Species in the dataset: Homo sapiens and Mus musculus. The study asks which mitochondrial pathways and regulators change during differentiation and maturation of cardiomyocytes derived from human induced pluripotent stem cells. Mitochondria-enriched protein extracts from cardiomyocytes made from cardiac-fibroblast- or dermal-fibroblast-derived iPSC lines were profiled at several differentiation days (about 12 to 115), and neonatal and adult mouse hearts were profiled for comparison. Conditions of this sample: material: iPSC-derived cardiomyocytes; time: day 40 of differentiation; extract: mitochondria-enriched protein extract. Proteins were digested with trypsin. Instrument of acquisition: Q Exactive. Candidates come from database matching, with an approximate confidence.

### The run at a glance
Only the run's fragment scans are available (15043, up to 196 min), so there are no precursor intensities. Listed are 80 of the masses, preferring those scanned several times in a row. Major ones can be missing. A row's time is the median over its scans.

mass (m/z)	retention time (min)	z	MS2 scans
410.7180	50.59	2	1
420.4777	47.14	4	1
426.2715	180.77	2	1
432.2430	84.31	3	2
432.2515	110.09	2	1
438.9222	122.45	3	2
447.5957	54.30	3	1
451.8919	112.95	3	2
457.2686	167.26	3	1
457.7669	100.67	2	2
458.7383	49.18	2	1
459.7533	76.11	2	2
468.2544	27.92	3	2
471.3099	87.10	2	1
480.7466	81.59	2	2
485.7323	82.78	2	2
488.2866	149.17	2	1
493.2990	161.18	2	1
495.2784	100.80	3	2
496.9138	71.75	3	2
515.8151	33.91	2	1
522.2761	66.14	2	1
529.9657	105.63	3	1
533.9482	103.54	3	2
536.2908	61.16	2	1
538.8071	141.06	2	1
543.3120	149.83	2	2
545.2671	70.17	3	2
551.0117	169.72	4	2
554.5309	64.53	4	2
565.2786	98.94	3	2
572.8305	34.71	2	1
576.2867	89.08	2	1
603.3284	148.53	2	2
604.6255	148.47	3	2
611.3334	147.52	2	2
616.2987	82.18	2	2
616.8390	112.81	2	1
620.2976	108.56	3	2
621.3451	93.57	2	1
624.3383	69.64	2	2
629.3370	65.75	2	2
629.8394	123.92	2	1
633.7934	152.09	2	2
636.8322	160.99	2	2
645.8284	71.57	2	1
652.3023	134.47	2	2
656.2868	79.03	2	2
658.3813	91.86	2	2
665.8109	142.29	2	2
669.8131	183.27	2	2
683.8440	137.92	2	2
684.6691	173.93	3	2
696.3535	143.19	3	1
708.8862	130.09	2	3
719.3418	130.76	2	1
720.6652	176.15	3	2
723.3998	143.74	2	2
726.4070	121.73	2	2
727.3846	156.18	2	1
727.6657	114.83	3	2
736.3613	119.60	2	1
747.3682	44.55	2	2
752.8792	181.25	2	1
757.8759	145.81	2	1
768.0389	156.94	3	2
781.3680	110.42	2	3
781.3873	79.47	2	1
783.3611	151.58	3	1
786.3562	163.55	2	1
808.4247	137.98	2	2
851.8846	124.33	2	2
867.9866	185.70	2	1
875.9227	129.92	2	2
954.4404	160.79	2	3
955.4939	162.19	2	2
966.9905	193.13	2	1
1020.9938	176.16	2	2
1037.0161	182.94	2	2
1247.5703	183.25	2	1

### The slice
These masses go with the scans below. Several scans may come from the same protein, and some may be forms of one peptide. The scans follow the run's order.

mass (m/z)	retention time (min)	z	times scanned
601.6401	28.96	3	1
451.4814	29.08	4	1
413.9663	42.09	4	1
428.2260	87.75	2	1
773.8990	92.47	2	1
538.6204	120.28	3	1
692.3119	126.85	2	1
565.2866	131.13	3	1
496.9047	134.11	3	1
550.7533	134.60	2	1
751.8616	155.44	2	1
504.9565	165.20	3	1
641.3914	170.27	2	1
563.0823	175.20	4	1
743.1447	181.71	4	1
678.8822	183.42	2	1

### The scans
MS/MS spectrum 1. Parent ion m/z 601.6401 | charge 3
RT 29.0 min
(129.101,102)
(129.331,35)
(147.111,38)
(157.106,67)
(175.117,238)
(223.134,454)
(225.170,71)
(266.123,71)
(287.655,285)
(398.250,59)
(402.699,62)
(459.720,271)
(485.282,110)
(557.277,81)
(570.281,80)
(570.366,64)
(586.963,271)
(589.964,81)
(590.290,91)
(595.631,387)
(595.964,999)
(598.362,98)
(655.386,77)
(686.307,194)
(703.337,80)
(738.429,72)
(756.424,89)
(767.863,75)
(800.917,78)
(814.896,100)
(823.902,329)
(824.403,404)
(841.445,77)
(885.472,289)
Best candidate: RLQSIGTENTEENRR (prob. 0.99)
Matched peaks:
  157.106 y1-H2O
  175.117 y1
  223.134 y3(2+)
  287.655 y4(2+)
  398.250 b3
  402.699 y6(2+)
  459.720 y7(2+)
  485.282 b4
  557.277 y4-NH3
  570.366 a5
  595.631 precursor-H2O(3+)
  595.964 precursor-NH3(3+)
  598.362 b5
  655.386 b6
  703.337 y5
  738.429 b7-H2O
  756.424 b7
  814.896 b14(2+)
  823.902 y14(2+)
  824.403 y14(2+)+i
  885.472 b8

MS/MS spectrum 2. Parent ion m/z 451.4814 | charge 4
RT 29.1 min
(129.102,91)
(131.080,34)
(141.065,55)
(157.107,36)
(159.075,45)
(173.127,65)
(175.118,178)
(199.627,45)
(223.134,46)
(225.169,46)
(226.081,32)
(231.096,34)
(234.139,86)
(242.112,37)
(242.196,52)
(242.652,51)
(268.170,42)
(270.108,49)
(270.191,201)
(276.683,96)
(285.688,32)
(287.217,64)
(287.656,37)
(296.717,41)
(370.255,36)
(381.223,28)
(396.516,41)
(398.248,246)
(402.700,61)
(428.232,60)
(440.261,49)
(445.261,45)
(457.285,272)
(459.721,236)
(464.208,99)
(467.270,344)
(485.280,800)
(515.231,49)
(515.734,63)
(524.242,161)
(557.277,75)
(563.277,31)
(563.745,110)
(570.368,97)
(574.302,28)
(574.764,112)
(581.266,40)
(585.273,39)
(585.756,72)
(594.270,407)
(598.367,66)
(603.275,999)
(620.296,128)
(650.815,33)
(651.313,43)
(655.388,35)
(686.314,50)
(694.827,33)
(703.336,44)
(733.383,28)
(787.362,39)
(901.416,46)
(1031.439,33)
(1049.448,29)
The same neutral mass as scan 1, in a different charge state and at about the same time. The peaks in common include that scan's b4, b5, b6, y1, y3(2+), y4(2+), y6(2+) and y7(2+).
Best candidate: RLQSIGTENTEENRR (prob. 0.99)
Matched peaks:
  131.080 int(GT-CO)
  141.065 int(GT-H2O)
  157.107 y1-H2O
  159.075 int(GT)
  175.118 y1
  199.627 b3(2+)
  223.134 y3(2+)
  231.096 int(TE)
  234.139 b4-H2O(2+)
  242.196 a2
  270.191 b2
  287.656 y4(2+)
  370.255 a3
  381.223 b3-NH3
  398.248 b3
  402.700 y6(2+)
  428.232 y3-NH3
  445.261 y3
  457.285 a4
  459.721 y7(2+)
  467.270 b4-H2O
  485.280 b4
  515.231 y8-H2O(2+)
  515.734 y8-NH3(2+)
  524.242 y8(2+)
  557.277 y4-NH3
  570.368 a5
  574.302 y4
  574.764 y9(2+)
  594.270 y10-H2O(2+)
  598.367 b5
  603.275 y10(2+)
  650.815 y11-H2O(2+)
  651.313 y11-H2O(2+)+i
  655.388 b6
  686.314 y5-NH3
  694.827 y12-NH3(2+)
  787.362 y6-NH3
  901.416 y7-NH3

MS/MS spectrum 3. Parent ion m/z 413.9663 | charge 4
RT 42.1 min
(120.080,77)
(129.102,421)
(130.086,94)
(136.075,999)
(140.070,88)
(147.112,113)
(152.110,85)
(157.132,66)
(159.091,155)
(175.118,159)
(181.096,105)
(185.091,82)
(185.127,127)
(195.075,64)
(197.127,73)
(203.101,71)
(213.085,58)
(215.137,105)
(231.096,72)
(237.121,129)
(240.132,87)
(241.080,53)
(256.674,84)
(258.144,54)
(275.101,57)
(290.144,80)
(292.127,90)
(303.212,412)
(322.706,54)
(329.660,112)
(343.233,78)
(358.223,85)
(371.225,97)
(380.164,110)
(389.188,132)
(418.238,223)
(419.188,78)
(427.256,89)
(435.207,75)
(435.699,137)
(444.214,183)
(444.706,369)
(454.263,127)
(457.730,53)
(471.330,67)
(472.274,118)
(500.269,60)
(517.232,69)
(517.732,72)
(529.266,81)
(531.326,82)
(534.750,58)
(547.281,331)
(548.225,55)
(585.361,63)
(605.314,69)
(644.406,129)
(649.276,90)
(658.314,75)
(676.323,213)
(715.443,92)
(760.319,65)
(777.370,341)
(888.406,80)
Best candidate: IKELTYQTEEDRK (prob. 0.95)
Matched peaks:
  129.102 y1-H2O
  130.086 y1-NH3
  136.075 imm Y
  147.112 y1
  152.110 y2(2+)
  197.127 int(LT-H2O)
  203.101 int(TE-CO)
  213.085 int(TE-H2O)
  215.137 int(LT)
  231.096 int(TE)
  240.132 int(KE-H2O)
  258.144 int(KE)
  292.127 int(YQ)
  303.212 y2
  329.660 y5-H2O(2+)
  343.233 a3
  371.225 b3
  389.188 y6(2+)
  418.238 y3
  444.214 y7-H2O(2+)
  444.706 y7-NH3(2+)
  472.274 int(KELT)
  529.266 y4-H2O
  534.750 y8(2+)
  547.281 y4
  585.361 b5
  658.314 y5-H2O
  676.323 y5
  777.370 y6
  888.406 y7-NH3

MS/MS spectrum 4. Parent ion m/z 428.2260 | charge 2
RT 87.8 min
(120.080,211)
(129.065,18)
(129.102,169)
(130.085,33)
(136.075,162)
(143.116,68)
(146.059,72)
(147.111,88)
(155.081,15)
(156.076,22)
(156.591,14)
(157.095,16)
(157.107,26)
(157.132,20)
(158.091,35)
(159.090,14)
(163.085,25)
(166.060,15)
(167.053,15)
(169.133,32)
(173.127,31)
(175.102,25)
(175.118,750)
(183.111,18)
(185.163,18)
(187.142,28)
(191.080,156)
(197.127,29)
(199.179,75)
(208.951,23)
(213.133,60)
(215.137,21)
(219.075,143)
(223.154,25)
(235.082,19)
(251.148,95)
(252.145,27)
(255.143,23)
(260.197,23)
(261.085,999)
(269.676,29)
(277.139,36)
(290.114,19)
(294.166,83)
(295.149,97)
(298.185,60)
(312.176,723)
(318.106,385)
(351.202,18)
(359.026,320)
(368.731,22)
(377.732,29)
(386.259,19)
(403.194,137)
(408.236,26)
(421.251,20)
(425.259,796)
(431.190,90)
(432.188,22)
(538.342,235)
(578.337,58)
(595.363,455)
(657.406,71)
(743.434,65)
Best candidate: no reliable match

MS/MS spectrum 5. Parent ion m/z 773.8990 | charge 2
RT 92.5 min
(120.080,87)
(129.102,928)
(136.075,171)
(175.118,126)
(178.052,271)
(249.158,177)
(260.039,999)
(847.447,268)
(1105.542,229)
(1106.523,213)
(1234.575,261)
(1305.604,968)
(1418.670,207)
Best candidate: KIADQLDNIVDM[+15.9949]R (prob. 0.90)
Matched peaks:
  175.118 y1
  1234.575 y10
  1305.604 y11
  1418.670 y12

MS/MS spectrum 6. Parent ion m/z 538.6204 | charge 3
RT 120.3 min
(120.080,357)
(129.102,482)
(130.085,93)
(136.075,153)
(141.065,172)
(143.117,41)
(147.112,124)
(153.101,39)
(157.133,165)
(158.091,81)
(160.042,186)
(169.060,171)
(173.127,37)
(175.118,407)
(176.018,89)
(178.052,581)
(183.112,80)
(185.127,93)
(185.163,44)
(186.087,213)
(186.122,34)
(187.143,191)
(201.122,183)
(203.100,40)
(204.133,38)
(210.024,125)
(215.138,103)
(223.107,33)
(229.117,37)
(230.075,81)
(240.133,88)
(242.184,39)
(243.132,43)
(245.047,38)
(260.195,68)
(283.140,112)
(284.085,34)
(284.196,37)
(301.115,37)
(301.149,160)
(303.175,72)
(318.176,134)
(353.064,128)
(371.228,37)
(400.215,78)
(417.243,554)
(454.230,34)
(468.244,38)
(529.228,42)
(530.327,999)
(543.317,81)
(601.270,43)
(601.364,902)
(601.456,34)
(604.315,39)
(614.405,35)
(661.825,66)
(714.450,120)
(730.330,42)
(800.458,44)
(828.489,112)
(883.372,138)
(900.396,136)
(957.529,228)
Best candidate: ANDDLKENIAIVE[+14.0157]R (prob. 0.90)
Matched peaks:
  157.133 int(IA-CO)
  158.091 a2
  169.060 b2-NH3
  175.118 y1
  185.127 int(IA)
  186.087 b2
  201.122 int(DL-CO)
  215.138 int(VE[+14.0157]-CO)
  229.117 int(DL)
  230.075 int(ND)
  242.184 int(LK)
  243.132 int(VE[+14.0157])
  284.085 b3-NH3
  284.196 int(AIV)
  301.115 b3
  301.149 y2-NH3
  318.176 y2
  371.228 int(LKE)
  400.215 y3-NH3
  417.243 y3
  529.228 b5
  530.327 y4
  543.317 y9(2+)
  601.364 y5
  714.450 y6
  828.489 y7
  883.372 b8-NH3
  900.396 b8
  957.529 y8

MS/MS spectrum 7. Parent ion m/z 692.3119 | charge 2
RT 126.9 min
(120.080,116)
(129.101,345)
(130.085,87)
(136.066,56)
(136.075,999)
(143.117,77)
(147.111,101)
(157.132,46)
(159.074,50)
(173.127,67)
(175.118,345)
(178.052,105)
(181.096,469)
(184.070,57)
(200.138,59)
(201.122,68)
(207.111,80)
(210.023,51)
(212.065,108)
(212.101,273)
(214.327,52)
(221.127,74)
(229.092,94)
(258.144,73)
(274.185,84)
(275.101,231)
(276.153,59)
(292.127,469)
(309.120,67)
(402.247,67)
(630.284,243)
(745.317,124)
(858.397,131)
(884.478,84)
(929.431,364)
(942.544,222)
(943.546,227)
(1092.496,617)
Best candidate: YQYAIDEYYR (prob. 0.99)
Matched peaks:
  136.075 imm Y
  175.118 y1
  275.101 b2-NH3
  292.127 b2
  630.284 y4
  745.317 y5
  858.397 y6
  929.431 y7
  1092.496 y8

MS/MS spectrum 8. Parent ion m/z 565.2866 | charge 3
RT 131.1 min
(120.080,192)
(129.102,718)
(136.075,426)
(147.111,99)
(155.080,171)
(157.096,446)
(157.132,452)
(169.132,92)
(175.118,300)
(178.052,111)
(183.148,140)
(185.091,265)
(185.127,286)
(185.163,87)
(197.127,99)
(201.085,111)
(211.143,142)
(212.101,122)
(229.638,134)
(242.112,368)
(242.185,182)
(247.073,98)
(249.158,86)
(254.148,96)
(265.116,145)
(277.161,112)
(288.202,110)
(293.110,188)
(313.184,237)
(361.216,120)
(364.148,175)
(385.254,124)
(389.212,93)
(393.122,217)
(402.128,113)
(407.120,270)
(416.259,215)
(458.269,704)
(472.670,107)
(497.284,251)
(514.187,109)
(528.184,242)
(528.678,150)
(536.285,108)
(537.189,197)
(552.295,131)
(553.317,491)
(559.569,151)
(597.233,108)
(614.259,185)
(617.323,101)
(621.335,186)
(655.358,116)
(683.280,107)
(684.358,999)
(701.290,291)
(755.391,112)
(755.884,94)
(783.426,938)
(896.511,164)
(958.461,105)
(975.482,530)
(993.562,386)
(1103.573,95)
Best candidate: SPGVMDNPLVMHQLR (prob. 0.99)
Matched peaks:
  157.096 a2
  175.118 y1
  185.091 b2
  242.112 b3
  254.148 int(PGV)
  277.161 y4(2+)
  288.202 y2
  416.259 y3
  497.284 y8(2+)
  553.317 y4
  614.259 int(PGVMDN)
  683.280 b7-H2O
  684.358 y5
  701.290 b7
  783.426 y6
  896.511 y7
  993.562 y8

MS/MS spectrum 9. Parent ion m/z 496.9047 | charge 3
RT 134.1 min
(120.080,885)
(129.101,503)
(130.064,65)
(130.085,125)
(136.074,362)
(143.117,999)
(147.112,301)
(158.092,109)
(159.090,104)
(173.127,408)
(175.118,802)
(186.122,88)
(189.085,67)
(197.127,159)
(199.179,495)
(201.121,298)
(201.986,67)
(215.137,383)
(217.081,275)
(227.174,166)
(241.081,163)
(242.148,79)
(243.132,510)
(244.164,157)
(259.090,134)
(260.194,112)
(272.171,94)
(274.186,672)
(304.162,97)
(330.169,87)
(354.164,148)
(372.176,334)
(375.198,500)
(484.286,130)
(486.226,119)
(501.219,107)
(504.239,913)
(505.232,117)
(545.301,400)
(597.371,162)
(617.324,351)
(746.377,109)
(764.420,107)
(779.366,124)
Best candidate: IEELEEEIEAER (prob. 0.50); alternatively IEELEEELEAER (prob. 0.50)
The I/L forms fit the peaks equally well.
Matched peaks for the leading candidate:
  158.092 y1-NH3
  175.118 y1
  215.137 a2
  243.132 b2
  304.162 y2
  354.164 b3-H2O
  372.176 b3
  375.198 y3
  486.226 y4-H2O
  501.219 int(EELE)
  504.239 y4
  617.324 y5

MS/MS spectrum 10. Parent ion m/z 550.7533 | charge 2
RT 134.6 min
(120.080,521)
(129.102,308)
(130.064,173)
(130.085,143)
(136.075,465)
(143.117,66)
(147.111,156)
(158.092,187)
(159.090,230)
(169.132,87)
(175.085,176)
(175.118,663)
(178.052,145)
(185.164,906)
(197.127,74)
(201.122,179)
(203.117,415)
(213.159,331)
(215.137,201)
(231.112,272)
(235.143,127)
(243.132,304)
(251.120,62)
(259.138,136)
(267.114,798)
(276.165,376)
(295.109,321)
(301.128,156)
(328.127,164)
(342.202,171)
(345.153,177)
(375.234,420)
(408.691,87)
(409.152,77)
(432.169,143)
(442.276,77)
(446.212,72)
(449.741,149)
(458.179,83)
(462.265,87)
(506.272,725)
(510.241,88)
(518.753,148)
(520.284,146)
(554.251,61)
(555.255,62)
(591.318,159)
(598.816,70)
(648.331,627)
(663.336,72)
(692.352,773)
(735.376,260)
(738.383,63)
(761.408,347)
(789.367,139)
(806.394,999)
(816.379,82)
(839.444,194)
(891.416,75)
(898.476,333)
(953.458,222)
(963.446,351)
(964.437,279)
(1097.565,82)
Best candidate: M[+15.9949]FNWMVTR (prob. 0.99)
Matched peaks:
  120.080 imm F
  158.092 y1-NH3
  159.090 imm W
  175.118 y1
  201.122 int(VT)
  231.112 b2-CH4SO
  259.138 y2-NH3
  267.114 a2
  276.165 y2
  295.109 b2
  301.128 int(NW)
  345.153 b3-CH4SO
  375.234 y3
  409.152 b3
  432.169 int(NWM)
  506.272 y4
  518.753 precursor-CH4SO(2+)
  692.352 y5
  789.367 y6-NH3
  806.394 y6
  953.458 y7
Looks chimeric with: LVLEVAQHLGESTVR, charge 3, m/z 550.98; its peaks: b2 213.159, y4 462.265, y6 648.331, y7 761.408, y8 898.476, y10 1097.565

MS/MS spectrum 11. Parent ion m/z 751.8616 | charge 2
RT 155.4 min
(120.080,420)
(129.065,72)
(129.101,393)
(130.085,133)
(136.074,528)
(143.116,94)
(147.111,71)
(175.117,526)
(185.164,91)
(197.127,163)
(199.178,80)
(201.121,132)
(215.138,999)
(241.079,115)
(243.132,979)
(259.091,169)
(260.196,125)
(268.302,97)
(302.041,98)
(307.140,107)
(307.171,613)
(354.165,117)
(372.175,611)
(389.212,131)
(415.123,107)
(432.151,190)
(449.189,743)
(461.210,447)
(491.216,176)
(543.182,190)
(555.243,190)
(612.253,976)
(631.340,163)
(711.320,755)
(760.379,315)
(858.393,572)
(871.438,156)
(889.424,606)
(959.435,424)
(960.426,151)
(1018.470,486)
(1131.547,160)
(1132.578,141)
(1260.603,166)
Best candidate: IEELEEELEAE[+14.0157]R (prob. 0.75); alternatively IEELEEEIEAE[+14.0157]R (prob. 0.15)
The I/L forms fit the peaks equally well.
Matched peaks for the leading candidate:
  175.117 y1
  215.138 a2
  243.132 b2
  354.165 b3-H2O
  372.175 b3
  389.212 y3
  631.340 y5
  760.379 y6
  889.424 y7
  1018.470 y8
  1131.547 y9
  1260.603 y10

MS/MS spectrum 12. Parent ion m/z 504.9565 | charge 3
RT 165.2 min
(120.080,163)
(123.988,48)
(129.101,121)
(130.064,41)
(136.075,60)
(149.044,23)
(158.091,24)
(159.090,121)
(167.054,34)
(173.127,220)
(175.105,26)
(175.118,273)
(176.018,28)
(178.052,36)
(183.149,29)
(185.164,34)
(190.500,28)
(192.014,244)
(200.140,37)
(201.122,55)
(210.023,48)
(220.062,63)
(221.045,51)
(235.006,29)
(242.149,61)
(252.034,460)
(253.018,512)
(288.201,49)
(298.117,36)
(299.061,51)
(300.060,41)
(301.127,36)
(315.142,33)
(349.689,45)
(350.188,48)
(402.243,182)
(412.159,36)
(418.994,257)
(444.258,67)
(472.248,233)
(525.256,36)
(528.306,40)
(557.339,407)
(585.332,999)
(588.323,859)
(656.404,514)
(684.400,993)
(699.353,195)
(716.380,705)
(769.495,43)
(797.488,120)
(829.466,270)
Best candidate: RDSLLVIQWNIR (prob. 0.99)
Matched peaks:
  158.091 y1-NH3
  159.090 imm W
  173.127 int(SL-CO)
  175.118 y1
  201.122 int(SL)
  242.149 int(IQ)
  288.201 y2
  301.127 int(WN)
  315.142 int(QW)
  402.243 y3
  444.258 a4
  472.248 b4
  557.339 a5
  585.332 b5
  588.323 y4
  656.404 a6
  684.400 b6
  699.353 y5-NH3
  716.380 y5
  797.488 b7
  829.466 y6

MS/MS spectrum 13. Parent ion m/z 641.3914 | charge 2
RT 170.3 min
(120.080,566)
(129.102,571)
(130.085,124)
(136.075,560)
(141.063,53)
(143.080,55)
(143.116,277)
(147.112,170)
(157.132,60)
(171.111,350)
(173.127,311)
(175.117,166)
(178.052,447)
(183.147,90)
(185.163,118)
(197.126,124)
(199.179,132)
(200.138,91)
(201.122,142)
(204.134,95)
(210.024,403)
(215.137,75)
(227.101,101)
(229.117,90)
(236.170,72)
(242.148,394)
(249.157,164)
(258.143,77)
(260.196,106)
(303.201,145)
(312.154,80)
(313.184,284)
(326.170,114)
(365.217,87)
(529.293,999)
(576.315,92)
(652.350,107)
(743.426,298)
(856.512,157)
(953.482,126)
Best candidate: AVAALLTIPEVGK (prob. 0.99)
Matched peaks:
  129.102 y1-H2O
  130.085 y1-NH3
  143.116 a2
  147.112 y1
  171.111 b2
  204.134 y2
  242.148 b3
  303.201 y3
  313.184 b4
  326.170 int(PEV)
  529.293 y5
  743.426 y7
  856.512 y8

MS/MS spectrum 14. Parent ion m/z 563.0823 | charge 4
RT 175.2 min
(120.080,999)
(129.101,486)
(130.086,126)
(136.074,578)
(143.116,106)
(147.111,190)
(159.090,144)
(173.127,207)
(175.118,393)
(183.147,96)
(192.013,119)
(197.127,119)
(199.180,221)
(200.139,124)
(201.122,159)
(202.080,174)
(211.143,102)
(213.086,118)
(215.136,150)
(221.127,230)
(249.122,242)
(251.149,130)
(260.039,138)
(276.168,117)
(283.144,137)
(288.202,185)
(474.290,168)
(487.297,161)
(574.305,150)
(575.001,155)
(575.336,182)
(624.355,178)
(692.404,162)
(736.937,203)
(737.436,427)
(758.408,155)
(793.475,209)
Best candidate: LVHLQTLVLNGNPLLHAQLR (prob. 0.90)
Matched peaks:
  175.118 y1
  288.202 y2
  474.290 y8(2+)
  487.297 y4
  624.355 y5
  692.404 b6
  737.436 y6

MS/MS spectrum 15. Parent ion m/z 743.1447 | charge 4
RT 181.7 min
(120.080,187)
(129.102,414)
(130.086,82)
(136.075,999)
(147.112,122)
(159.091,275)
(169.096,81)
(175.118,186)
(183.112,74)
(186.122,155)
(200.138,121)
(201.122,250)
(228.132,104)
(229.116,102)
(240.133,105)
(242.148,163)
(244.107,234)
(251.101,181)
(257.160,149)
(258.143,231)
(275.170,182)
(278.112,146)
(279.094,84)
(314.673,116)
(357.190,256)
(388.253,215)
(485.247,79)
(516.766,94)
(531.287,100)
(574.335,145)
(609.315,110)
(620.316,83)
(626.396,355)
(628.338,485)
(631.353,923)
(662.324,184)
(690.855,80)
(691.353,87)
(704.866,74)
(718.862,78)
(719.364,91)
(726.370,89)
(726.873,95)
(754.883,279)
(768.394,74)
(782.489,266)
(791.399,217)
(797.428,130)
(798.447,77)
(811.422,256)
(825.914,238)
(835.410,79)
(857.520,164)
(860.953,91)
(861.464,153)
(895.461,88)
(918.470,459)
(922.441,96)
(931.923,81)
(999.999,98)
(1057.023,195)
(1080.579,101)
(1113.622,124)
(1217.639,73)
Best candidate: GKPEAHFSLIHYAGIVDYNIIGWLQK (prob. 0.99)
Matched peaks:
  120.080 imm F
  129.102 y1-H2O
  130.086 y1-NH3
  136.075 imm Y
  147.112 y1
  159.091 imm W
  169.096 b2-NH3
  183.112 int(SL-H2O)
  186.122 b2
  200.138 int(NI-CO)
  201.122 int(SL)
  228.132 int(NI)
  242.148 int(LQ)
  244.107 int(GW)
  251.101 int(DY-CO)
  257.160 y2-H2O
  258.143 y2-NH3
  275.170 y2
  278.112 int(YN)
  279.094 int(DY)
  357.190 int(IGW)
  388.253 y3
  485.247 int(HFSL)
  574.335 y4
  620.316 b6
  631.353 y5
  690.855 b12(2+)
  691.353 b12(2+)+i
  726.370 b13(2+)
  726.873 b13(2+)+i
  754.883 b14(2+)
  811.422 b15(2+)
  857.520 y7
  860.953 b16(2+)
  918.470 b17(2+)
  999.999 b18(2+)
  1057.023 b19(2+)
  1080.579 b10
  1217.639 b11

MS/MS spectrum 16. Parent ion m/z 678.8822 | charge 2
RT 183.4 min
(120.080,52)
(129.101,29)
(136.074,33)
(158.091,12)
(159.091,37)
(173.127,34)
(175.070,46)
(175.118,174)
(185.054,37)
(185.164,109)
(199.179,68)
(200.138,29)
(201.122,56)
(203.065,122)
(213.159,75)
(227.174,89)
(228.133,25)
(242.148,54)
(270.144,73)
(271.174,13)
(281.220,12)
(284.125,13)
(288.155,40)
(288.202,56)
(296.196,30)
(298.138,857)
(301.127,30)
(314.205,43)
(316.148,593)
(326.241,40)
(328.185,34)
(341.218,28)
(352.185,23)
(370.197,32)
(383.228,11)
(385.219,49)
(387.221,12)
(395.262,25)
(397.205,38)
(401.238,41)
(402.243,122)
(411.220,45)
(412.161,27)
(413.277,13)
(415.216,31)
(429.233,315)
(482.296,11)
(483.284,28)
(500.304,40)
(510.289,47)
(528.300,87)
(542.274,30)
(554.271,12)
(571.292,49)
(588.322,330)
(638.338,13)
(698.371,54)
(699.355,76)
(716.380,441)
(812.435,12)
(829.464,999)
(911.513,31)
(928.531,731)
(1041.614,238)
Compared with scan 12, this peptide measures about 156.10 Da lighter. The peaks in common include that scan's y1, y2, y3, y4, y5 and y6. Moved by the same mass: scan 12's b4 to 316.148 (b3 here), b5 to 429.233 (b4 here), b6 to 528.300 (b5 here).
Best candidate: DSLLVIQWNIR (prob. 0.99)
Matched peaks:
  158.091 y1-NH3
  159.091 imm W
  173.127 int(SL-CO)
  175.070 a2
  175.118 y1
  185.054 b2-H2O
  185.164 int(LV-CO)
  199.179 int(LL-CO)
  200.138 int(NI-CO)
  201.122 int(SL)
  203.065 b2
  213.159 int(LV)
  227.174 int(LL)
  228.133 int(NI)
  242.148 int(IQ)
  271.174 y2-NH3
  288.155 a3
  288.202 y2
  296.196 int(SLL-H2O)
  298.138 b3-H2O
  301.127 int(WN)
  314.205 int(SLL)
  316.148 b3
  326.241 int(LLV)
  341.218 int(VIQ)
  385.219 y3-NH3
  401.238 a4
  402.243 y3
  411.220 b4-H2O
  413.277 int(SLLV)
  429.233 b4
  500.304 a5
  510.289 b5-H2O
  528.300 b5
  571.292 y4-NH3
  588.322 y4
  699.355 y5-NH3
  716.380 y5
  812.435 y6-NH3
  829.464 y6
  911.513 y7-NH3
  928.531 y7
  1041.614 y8

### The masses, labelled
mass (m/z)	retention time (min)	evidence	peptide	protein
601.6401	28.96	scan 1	RLQSIGTENTEENRR	ALDOA
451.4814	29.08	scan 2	RLQSIGTENTEENRR	ALDOA
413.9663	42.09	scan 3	IKELTYQTEEDRK	MYH7
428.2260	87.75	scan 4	unknown	-
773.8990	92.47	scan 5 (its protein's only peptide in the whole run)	KIADQLDNIVDM[+15.9949]R	POLE (rests on one peptide)
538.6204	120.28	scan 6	ANDDLKENIAIVE[+14.0157]R	MYH7 (or a close relative)
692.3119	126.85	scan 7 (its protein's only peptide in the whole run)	YQYAIDEYYR	FAM177A1 (rests on one peptide)
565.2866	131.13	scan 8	SPGVMDNPLVMHQLR	MYH7
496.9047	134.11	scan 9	IEELEEEIEAER (I or L uncertain)	MYH7 (or a close relative)
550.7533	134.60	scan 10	M[+15.9949]FNWMVTR	MYH7 (or a close relative)
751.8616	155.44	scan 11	IEELEEELEAE[+14.0157]R (I or L uncertain)	MYH7 (or a close relative)
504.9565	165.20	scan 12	RDSLLVIQWNIR	MYH7
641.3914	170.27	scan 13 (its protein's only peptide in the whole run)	AVAALLTIPEVGK	CAND2 (rests on one peptide)
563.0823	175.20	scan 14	LVHLQTLVLNGNPLLHAQLR	FLII
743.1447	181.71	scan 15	GKPEAHFSLIHYAGIVDYNIIGWLQK	MYH7
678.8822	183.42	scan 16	DSLLVIQWNIR	MYH7

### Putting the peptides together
- Scans 3, 6, 8, 9, 10, 11, 12, 15 and 16: 9 peptides of Myosin-7 (MYH7, P12883). These scans cover residues 435-442, 571-596, 680-694, 808-819, 1115-1126, 1663-1676 and 1847-1859 of its 1935 residues. 4 of the peptides could also come from a close relative.